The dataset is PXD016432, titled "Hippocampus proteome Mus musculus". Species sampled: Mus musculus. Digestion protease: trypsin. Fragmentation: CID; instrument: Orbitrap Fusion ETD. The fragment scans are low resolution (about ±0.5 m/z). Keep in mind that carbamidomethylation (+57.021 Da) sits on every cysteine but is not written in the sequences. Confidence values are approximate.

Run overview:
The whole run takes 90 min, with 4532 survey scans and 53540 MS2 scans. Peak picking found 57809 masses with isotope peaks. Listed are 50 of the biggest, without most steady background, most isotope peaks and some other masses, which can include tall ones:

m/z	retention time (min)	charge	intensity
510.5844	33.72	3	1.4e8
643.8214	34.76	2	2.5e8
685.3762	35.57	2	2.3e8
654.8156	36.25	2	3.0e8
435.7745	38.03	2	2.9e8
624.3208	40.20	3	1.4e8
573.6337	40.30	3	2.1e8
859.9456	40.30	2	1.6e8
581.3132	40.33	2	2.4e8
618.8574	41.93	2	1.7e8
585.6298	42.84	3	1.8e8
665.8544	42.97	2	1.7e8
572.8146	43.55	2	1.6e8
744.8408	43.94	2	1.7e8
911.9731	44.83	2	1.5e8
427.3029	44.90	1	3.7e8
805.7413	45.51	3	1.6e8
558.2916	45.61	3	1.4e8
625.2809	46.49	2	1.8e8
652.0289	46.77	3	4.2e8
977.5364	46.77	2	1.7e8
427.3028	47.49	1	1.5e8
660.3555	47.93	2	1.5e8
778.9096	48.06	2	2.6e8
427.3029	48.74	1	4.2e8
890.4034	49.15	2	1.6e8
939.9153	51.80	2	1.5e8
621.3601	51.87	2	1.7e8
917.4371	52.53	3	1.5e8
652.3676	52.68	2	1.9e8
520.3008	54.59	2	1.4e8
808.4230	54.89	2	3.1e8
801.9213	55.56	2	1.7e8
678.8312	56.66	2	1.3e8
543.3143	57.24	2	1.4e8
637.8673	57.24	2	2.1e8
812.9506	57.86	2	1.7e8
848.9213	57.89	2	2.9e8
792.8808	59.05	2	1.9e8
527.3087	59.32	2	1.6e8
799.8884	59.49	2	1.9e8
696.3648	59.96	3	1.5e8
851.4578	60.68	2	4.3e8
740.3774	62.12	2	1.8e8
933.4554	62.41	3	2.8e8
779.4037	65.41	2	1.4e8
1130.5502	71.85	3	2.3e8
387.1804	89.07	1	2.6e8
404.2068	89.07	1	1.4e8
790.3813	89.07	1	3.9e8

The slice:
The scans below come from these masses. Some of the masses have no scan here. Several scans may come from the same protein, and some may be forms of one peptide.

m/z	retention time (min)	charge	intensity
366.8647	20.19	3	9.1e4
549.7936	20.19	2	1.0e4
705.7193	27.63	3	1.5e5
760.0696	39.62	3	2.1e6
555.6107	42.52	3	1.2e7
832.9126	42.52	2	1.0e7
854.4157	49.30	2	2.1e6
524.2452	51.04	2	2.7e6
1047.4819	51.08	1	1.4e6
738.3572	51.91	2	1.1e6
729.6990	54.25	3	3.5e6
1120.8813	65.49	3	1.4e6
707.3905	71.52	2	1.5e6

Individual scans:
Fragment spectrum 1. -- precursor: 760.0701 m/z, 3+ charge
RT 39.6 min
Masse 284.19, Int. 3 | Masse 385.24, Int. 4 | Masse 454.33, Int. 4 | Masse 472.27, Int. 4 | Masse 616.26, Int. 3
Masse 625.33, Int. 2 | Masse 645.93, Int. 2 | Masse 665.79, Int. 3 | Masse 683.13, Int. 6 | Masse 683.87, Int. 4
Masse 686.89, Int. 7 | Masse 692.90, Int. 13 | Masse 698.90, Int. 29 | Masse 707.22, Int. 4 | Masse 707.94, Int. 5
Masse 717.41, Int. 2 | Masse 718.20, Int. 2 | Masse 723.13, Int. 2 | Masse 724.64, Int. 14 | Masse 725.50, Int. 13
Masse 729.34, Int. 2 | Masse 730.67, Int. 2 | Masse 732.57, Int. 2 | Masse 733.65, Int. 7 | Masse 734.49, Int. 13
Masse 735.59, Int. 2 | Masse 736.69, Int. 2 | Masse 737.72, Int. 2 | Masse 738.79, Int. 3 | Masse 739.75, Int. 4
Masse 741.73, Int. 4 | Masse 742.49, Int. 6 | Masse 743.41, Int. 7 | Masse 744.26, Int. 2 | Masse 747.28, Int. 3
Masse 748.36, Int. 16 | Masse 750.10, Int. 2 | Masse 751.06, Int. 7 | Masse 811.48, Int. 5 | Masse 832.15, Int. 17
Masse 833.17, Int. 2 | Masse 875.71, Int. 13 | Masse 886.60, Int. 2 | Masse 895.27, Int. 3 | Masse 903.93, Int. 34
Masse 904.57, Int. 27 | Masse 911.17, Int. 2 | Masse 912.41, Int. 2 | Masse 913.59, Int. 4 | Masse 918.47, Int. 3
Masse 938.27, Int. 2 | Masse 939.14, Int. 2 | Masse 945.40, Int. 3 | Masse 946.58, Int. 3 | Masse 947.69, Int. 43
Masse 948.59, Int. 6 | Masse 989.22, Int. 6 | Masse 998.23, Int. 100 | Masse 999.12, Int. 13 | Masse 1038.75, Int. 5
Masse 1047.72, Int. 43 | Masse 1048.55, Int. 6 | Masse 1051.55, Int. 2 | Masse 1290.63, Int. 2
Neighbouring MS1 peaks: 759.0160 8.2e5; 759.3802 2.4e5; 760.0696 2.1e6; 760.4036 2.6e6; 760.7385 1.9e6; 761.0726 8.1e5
Possible peptides:
1. ALVTSGSPAESPLKEPGPAVQDK - confident
From: Capping protein inhibiting regulator of actin like (Cracdl, E9Q3M9)
Marked peaks: 284.19: b3; 385.24: b4; 454.33: b5-18; 616.26: b7; 692.90: y21-18^3+; 698.90: y21^3+; 734.49: b15^2+; 748.36: y14^2+; 832.15: y16^2+; 875.71: y17^2+; 903.93: y18^2+; 913.59: b10; 947.69: y19^2+; 998.23: y20^2+; 1047.72: y21^2+; 1051.55: y10-17

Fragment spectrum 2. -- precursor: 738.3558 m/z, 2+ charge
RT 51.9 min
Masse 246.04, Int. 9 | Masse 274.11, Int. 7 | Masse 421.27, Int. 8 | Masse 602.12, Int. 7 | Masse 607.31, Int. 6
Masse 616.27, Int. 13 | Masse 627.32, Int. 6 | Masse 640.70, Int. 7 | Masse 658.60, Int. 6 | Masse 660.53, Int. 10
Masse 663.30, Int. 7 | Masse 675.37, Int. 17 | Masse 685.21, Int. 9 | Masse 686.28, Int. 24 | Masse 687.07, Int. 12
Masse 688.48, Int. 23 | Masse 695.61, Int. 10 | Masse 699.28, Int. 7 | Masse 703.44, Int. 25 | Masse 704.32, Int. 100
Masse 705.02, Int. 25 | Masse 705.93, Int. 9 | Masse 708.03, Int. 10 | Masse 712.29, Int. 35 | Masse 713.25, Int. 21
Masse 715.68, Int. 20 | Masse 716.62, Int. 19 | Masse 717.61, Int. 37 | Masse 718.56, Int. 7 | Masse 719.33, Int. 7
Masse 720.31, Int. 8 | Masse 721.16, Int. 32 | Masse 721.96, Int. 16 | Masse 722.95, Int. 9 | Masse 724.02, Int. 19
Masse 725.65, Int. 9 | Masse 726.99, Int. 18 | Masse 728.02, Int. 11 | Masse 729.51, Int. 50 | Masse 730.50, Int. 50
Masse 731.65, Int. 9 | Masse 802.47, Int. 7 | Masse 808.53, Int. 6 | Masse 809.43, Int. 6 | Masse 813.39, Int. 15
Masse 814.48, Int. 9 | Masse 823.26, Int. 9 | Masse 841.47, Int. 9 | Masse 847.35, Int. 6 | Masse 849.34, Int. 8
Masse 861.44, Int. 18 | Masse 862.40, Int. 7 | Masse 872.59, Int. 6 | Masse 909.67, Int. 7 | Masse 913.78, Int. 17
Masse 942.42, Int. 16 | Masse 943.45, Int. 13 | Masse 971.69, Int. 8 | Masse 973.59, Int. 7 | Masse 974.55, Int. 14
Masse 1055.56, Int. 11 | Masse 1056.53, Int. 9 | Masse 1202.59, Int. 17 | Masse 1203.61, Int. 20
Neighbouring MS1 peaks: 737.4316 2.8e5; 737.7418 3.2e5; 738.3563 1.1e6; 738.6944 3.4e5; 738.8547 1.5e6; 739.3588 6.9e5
Possible peptides:
1. CIFLEWDHVEK - probable
From: Leucine-rich glioma-inactivated protein 1 (Lgi1, Q9JIA1)
Marked peaks: 246.04: a2; 274.11: b2; 421.27: b3; 602.12: y9^2+; 627.32: y5; 658.60: y10^2+; 663.30: b5; 729.51: precursor-18^2+; 813.39: y6; 814.48: y6 iso1; 849.34: b6; 942.42: y7; 1055.56: y8; 1056.53: y8 iso1; 1202.59: y9

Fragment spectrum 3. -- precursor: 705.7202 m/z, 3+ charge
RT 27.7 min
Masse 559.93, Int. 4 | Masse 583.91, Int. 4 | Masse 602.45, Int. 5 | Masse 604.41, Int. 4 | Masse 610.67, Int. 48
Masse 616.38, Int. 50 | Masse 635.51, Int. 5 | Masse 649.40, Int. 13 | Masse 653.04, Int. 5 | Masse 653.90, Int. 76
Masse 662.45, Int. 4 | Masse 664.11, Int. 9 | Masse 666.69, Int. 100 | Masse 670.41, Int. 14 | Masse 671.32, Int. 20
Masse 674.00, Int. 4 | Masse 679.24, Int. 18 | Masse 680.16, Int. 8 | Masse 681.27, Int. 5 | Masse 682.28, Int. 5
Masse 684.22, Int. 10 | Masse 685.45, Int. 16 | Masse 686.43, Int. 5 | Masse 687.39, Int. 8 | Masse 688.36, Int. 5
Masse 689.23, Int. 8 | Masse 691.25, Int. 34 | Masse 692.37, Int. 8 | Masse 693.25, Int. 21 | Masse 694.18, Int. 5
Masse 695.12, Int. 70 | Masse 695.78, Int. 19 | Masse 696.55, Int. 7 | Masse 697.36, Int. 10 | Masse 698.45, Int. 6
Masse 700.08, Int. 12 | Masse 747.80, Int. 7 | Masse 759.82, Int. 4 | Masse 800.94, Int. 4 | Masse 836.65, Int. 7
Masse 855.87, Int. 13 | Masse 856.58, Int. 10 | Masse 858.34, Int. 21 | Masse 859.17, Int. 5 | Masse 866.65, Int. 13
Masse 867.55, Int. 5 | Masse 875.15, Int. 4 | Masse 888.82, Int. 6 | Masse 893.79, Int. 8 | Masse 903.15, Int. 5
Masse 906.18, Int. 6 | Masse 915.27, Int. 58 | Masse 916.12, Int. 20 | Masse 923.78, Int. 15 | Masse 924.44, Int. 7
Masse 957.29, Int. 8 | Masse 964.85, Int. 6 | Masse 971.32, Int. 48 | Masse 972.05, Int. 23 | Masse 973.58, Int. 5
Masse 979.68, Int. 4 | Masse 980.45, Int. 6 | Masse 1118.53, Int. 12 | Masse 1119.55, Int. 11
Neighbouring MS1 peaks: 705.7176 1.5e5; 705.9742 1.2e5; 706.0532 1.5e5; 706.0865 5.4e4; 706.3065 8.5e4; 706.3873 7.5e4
Possible peptides:
1. AVVPPARPRPTQAATSGGPER - confident
From: Capping protein inhibiting regulator of actin like (Cracdl, E9Q3M9)
Marked peaks: 616.38: y18^3+; 649.40: y19^3+; 671.32: b13^2+; 691.25: b7; 692.37: b7 iso1; 700.08: precursor-18^3+; 800.94: b16^2+; 858.34: b18^2+; 875.15: y17^2+; 923.78: y18^2+; 971.32: b20^2+

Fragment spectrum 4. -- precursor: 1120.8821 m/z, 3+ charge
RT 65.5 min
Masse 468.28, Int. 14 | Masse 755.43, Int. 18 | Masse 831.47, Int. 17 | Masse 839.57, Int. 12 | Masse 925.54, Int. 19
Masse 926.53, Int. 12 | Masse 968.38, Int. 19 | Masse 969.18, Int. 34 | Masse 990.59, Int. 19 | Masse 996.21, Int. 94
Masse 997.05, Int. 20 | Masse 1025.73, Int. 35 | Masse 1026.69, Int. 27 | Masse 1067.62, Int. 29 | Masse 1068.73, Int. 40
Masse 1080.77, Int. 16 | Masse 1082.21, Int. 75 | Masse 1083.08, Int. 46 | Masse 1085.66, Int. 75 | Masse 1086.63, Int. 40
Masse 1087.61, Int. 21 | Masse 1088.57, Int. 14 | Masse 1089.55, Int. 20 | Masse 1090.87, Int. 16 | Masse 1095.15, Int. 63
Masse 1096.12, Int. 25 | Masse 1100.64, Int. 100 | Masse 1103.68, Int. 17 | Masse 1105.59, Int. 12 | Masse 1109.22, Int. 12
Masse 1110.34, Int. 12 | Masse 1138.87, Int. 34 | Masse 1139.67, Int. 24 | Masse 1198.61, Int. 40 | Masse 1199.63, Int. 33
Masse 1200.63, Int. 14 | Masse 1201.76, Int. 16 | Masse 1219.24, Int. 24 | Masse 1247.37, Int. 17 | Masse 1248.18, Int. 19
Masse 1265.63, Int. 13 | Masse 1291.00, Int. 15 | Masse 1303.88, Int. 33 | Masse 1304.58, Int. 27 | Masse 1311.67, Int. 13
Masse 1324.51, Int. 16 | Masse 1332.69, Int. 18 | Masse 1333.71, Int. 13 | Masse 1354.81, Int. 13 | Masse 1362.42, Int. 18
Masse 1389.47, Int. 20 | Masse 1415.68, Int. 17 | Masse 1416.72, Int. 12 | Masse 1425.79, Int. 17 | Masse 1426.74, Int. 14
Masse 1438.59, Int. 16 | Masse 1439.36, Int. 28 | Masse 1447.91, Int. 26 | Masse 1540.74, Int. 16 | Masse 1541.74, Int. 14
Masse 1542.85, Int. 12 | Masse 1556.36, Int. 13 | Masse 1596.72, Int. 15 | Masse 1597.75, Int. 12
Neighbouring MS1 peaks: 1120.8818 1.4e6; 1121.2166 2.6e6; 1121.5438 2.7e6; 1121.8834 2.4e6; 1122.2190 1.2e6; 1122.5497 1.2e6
Possible peptides:
1. LFDLRADQELMTYSHDNIICGITSVSFSK - confident
From: Guanine nucleotide-binding protein G(I)/G(S)/G(T) subunit beta-1 (Gnb1, P62874)
Marked peaks: 468.28: y4; 755.43: y7; 831.47: b7; 839.57: y15^2+; 925.54: y9; 926.53: y9 iso1; 968.38: b16^2+; 996.21: y26^3+; 1025.73: b17^2+; 1080.77: y19^2+; 1082.21: b18^2+; 1085.66: y10; 1086.63: y10 iso1; 1138.87: b19^2+; 1198.61: y11; 1199.63: y11 iso1; 1201.76: y21^2+ or b10; 1247.37: b21^2+; 1265.63: y22^2+; 1303.88: b22^2+; 1311.67: y12; 1332.69: b11; 1333.71: b11 iso1; 1415.68: b12-18; 1425.79: y13; 1426.74: y13 iso1; 1540.74: y14; 1541.74: y14 iso1; 1596.72: b13; 1597.75: b13 iso1

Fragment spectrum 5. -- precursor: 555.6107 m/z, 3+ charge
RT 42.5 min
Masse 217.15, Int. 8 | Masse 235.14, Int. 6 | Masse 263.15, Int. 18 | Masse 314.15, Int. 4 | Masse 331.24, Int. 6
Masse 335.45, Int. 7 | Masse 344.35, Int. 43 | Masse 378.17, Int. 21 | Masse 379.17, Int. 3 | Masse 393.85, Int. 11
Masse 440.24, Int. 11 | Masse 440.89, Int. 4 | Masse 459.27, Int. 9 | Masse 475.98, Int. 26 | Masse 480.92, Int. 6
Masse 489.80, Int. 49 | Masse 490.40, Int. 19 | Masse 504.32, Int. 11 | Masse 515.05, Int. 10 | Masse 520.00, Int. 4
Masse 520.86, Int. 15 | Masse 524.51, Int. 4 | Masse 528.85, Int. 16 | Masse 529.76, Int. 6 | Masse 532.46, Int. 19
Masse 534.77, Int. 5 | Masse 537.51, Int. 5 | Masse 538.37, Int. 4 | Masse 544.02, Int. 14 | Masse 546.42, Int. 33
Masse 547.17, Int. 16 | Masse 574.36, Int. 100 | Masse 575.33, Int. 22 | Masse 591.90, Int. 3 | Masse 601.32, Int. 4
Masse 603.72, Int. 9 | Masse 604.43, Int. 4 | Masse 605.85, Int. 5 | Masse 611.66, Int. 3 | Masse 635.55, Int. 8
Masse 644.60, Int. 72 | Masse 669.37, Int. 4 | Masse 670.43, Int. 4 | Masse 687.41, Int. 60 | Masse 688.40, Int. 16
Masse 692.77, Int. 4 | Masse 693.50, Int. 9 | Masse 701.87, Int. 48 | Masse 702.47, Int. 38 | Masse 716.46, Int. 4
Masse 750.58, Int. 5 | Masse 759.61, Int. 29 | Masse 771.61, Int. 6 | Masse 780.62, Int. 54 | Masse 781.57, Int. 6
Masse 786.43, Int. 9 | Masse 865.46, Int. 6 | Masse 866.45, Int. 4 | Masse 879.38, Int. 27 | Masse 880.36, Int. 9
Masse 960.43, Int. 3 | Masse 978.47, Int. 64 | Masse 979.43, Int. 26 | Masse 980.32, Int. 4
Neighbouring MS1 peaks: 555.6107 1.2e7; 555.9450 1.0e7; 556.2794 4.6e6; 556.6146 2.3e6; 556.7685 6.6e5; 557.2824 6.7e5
Possible peptides:
1. FDDPKFEVIDKPQS - confident
From: ATP synthase peripheral stalk subunit F6, mitochondrial (Atp5pf, P97450)
Marked peaks: 217.15: y2-17; 235.14: a2; 263.15: b2; 314.15: y3-17; 331.24: y3; 344.35: y6^2+; 378.17: b3; 379.17: b3 iso1; 393.85: y7^2+; 440.24: b7^2+; 459.27: y4; 489.80: b8^2+; 520.86: b13^3+; 546.42: b9^2+; 574.36: y5; 603.72: b10^2+; 635.55: y11-18^2+; 644.60: y11^2+; 669.37: y6-18; 670.43: y6-17; 687.41: y6; 688.40: y6 iso1; 701.87: y12^2+; 716.46: b12^2+; 759.61: y13^2+; 780.62: b13^2+; 786.43: y7; 879.38: b7; 880.36: b7 iso1; 978.47: b8; 979.43: b8 iso1

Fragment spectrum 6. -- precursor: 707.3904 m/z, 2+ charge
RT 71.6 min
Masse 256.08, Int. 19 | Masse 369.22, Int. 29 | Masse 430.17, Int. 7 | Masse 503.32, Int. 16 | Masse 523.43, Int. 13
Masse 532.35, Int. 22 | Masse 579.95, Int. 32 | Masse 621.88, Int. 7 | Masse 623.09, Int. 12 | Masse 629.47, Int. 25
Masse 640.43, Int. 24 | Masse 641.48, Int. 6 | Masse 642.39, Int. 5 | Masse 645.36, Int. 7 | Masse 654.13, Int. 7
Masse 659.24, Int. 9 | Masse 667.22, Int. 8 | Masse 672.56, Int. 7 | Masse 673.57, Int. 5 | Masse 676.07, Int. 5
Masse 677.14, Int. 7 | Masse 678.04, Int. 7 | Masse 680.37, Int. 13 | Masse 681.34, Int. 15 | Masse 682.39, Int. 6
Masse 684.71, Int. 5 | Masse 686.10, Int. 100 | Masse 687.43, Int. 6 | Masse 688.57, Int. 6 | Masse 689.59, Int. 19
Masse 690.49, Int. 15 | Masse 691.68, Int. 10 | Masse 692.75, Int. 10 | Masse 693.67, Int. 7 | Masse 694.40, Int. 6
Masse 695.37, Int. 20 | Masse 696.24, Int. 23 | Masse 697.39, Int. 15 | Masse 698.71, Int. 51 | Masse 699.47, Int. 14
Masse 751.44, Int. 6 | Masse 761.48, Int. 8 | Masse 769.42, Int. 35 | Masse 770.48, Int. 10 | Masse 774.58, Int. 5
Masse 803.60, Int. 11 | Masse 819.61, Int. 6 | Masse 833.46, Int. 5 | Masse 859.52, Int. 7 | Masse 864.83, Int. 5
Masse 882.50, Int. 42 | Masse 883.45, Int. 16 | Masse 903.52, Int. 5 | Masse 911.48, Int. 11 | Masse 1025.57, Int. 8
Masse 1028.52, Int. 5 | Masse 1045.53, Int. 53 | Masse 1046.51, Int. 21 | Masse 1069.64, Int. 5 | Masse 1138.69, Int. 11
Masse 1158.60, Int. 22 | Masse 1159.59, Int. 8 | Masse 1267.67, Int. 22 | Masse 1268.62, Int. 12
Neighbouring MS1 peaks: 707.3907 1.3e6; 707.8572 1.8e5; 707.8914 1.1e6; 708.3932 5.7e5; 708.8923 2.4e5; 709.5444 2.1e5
Possible peptides:
1. [+43.0058]-LVLYLEHNLEK - probable
From: Prosaposin (Psap, Q61207)
Marked peaks: 256.08: b2; 369.22: b3; 503.32: y4; 523.43: y8^2+; 532.35: b4; 579.95: y9^2+; 629.47: y10^2+; 640.43: y5; 641.48: y5 iso1; 645.36: b5; 698.71: precursor-18^2+; 751.44: y6-18; 769.42: y6; 770.48: y6 iso1; 774.58: b6; 882.50: y7; 883.45: y7 iso1; 911.48: b7; 1025.57: b8; 1028.52: y8-17; 1045.53: y8; 1046.51: y8 iso1; 1138.69: b9; 1158.60: y9; 1159.59: y9 iso1; 1267.67: b10; 1268.62: b10 iso1

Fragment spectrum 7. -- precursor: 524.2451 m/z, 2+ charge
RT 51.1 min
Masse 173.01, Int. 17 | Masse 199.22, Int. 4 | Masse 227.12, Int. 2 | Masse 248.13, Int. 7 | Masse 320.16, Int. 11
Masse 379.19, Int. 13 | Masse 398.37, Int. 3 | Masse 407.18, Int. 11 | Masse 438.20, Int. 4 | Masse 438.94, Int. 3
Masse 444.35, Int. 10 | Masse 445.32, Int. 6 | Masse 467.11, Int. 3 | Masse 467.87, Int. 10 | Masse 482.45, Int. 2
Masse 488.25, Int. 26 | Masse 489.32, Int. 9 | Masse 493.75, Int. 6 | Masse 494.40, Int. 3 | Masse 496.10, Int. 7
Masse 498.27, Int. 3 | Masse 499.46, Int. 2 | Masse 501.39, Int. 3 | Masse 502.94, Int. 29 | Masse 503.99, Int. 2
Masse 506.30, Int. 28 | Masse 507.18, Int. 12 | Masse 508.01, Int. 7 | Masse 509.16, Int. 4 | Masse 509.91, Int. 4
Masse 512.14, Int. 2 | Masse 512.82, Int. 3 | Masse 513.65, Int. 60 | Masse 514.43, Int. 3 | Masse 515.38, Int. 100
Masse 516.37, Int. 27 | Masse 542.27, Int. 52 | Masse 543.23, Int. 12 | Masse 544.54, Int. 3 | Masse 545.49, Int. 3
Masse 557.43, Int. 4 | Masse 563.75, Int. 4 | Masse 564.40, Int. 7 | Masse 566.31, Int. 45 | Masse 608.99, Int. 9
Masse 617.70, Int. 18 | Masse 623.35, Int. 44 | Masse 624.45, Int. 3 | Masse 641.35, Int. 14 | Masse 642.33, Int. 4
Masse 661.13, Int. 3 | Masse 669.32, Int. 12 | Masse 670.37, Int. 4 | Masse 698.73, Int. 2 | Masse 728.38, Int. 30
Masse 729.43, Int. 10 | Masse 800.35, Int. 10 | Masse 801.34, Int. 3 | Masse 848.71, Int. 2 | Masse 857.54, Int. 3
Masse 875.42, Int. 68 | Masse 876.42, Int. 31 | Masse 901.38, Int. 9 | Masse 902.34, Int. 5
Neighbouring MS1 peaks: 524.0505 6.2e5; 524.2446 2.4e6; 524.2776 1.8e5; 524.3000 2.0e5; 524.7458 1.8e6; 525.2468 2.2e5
Possible peptides:
1. [+43.0058]-EFSVYMTK - probable
From: Aspartate aminotransferase, mitochondrial (Got2, P05202)
Marked peaks: 173.01: b1; 248.13: y2; 320.16: b2; 379.19: y3 or a3; 407.18: b3; 438.20: y7^2+; 488.25: b4-18; 489.32: b4-18 iso1; 506.30: b4; 507.18: b4 iso1; 515.38: precursor-18^2+; 542.27: y4; 543.23: y4 iso1; 641.35: y5; 642.33: y5 iso1; 669.32: b5; 670.37: b5 iso1; 728.38: y6; 729.43: y6 iso1; 800.35: b6; 801.34: b6 iso1; 857.54: y7-18; 875.42: y7; 876.42: y7 iso1; 901.38: b7; 902.34: b7 iso1

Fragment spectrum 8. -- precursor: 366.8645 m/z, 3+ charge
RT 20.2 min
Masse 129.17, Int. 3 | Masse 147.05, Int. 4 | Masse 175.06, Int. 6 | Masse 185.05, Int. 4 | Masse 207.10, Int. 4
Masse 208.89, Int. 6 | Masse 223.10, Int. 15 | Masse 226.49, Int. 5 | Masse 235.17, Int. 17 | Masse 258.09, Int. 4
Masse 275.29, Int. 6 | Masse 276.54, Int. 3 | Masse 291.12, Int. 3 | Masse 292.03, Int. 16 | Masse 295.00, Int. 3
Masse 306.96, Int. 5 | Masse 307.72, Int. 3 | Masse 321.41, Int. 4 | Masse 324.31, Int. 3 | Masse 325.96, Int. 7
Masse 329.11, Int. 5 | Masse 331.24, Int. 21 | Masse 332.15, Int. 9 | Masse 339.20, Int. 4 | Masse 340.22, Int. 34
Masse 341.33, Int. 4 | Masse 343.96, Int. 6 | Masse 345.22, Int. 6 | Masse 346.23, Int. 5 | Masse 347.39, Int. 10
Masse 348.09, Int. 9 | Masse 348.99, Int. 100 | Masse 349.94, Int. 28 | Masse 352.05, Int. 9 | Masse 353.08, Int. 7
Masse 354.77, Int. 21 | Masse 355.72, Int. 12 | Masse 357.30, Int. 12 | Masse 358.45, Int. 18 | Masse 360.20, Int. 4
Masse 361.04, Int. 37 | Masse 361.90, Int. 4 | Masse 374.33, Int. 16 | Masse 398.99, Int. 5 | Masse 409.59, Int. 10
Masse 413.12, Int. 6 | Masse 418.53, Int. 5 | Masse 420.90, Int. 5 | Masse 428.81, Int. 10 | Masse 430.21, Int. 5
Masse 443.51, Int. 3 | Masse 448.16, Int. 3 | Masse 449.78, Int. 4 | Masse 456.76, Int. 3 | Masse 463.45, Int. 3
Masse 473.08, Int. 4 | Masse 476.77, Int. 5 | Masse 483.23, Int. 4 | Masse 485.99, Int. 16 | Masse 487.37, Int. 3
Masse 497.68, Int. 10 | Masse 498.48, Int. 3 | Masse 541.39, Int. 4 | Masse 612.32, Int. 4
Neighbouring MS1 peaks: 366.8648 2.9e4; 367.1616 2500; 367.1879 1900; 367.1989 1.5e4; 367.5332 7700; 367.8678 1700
Possible peptides:
1. KYSWMQKK - probable
From: Trinucleotide repeat-containing gene 18 protein (Tnrc18, Q80WC3)
Marked peaks: 292.03: b2; 348.99: b5^2+; 485.99: y7^2+

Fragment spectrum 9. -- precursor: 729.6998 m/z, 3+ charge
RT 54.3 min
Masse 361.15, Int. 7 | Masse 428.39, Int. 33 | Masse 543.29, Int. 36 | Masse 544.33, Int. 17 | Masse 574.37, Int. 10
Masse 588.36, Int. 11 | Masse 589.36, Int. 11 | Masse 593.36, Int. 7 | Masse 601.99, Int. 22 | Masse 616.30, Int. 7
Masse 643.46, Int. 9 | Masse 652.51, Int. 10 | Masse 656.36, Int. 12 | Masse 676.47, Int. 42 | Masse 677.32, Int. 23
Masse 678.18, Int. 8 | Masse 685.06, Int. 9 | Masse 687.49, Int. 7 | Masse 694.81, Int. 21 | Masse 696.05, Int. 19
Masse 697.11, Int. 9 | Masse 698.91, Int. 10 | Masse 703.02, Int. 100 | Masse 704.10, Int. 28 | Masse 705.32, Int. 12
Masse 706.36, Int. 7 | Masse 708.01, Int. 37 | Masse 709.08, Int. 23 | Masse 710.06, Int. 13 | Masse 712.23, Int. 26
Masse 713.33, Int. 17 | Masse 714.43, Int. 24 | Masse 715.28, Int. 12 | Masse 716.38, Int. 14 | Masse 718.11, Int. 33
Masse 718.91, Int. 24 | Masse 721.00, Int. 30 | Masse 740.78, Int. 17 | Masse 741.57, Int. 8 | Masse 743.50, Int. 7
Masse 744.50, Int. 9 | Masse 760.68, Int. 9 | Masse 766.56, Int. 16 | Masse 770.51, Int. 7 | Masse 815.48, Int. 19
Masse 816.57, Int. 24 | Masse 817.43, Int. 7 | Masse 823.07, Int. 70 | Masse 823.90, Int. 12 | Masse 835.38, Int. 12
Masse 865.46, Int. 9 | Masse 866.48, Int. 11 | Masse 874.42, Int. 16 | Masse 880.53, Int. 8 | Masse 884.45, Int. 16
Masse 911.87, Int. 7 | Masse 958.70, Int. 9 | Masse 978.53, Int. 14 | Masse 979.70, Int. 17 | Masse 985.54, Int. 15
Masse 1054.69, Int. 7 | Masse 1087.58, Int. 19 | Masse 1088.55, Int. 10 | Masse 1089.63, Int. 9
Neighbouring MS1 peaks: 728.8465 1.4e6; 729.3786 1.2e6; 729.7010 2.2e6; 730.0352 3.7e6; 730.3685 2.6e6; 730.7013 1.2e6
Possible peptides:
1. [+43.0058]-KACADATLSQITNNIDPVGR - likely
2. K[+43.0058]ACADATLSQITNNIDPVGR - unlikely
The doubt is over which residue is modified.
From: Guanine nucleotide-binding protein G(I)/G(S)/G(T) subunit beta-1 (Gnb1, P62874), if the peptide is right
Marked peaks (best match): 428.39: y4; 543.29: y5; 544.33: y5 iso1; 589.36: b5; 601.99: b11^2+; 652.51: b12^2+; 656.36: y6; 743.50: b7-18; 766.56: b14^2+; 770.51: y7; 823.07: b15^2+; 866.48: y8-18; 874.42: b8; 880.53: b16^2+; 884.45: y8; 978.53: b18^2+; 985.54: y9

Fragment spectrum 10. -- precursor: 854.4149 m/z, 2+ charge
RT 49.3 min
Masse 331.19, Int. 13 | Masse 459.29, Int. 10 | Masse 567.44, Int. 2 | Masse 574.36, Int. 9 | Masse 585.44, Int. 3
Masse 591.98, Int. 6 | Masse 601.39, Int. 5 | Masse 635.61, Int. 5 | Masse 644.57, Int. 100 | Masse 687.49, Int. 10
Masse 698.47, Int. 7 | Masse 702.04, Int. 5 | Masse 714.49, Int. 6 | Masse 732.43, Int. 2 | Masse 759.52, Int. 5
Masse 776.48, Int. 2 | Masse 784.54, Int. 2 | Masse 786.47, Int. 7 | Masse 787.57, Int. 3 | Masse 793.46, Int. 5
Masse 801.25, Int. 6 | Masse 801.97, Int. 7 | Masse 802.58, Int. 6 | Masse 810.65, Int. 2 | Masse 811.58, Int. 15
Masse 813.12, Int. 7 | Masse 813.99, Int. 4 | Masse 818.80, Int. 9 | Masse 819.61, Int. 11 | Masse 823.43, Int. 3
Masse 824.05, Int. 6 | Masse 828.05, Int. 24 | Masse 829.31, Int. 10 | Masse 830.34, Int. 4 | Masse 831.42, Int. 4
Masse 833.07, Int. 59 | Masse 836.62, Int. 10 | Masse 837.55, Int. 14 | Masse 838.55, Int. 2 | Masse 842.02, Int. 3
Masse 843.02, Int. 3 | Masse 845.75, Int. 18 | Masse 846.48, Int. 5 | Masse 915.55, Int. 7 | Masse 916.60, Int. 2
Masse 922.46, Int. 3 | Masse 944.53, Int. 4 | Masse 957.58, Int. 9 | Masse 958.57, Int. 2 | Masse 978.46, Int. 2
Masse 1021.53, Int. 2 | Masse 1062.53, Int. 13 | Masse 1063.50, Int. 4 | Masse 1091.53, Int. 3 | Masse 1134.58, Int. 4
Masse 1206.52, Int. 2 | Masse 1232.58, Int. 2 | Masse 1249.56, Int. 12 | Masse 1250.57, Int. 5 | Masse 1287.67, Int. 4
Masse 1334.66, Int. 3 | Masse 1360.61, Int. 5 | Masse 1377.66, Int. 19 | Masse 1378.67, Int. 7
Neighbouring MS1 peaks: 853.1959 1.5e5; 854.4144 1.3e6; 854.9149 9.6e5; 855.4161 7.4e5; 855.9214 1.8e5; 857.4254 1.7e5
Relative to scan 5, this peptide measures about 43.00 Da heavier. Recurring here: that scan's y3, y4, y5, y6, y7, y11^2+, y12^2+ and y13^2+. Shifted by that mass: that scan's b7 to 922.46, b8 to 1021.53.
Possible peptides:
1. [+43.0058]-FDDPKFEVIDKPQS - probable
From: ATP synthase peripheral stalk subunit F6, mitochondrial (Atp5pf, P97450)
Marked peaks: 331.19: y3; 459.29: y4; 574.36: y5; 644.57: y11^2+; 687.49: y6; 702.04: y12^2+; 759.52: y13^2+; 776.48: b6-17; 786.47: y7; 787.57: y7 iso1; 793.46: b6; 845.75: precursor-18^2+; 915.55: y8; 916.60: y8 iso1; 922.46: b7; 1021.53: b8; 1062.53: y9; 1063.50: y9 iso1; 1134.58: b9; 1232.58: b10-17; 1249.56: b10; 1250.57: b10 iso1; 1287.67: y11; 1360.61: b11-17; 1377.66: b11; 1378.67: b11 iso1

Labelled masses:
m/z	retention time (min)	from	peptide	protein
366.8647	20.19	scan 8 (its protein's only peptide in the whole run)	KYSWMQKK	Tnrc18 (rests on one peptide)
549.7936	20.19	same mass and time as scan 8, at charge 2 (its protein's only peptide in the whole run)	KYSWMQKK	Tnrc18 (rests on one peptide)
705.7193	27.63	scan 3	AVVPPARPRPTQAATSGGPER	Cracdl
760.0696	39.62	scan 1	ALVTSGSPAESPLKEPGPAVQDK	Cracdl
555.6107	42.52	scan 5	FDDPKFEVIDKPQS	Atp5pf
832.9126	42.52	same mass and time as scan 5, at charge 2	FDDPKFEVIDKPQS	Atp5pf
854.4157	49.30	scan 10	[+43.0058]-FDDPKFEVIDKPQS	Atp5pf
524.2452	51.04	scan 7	[+43.0058]-EFSVYMTK	Got2
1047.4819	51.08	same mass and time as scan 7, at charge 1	[+43.0058]-EFSVYMTK	Got2
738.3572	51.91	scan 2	CIFLEWDHVEK	Lgi1
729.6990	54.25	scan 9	[+43.0058]-KACADATLSQITNNIDPVGR (uncertain)	Gnb1, if the peptide is right
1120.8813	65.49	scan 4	LFDLRADQELMTYSHDNIICGITSVSFSK	Gnb1
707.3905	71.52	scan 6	[+43.0058]-LVLYLEHNLEK	Psap

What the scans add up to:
- Scans 1 and 3: 2 peptides of Capping protein inhibiting regulator of actin like (Cracdl, E9Q3M9). These scans cover residues 724-767 of its 1175 residues.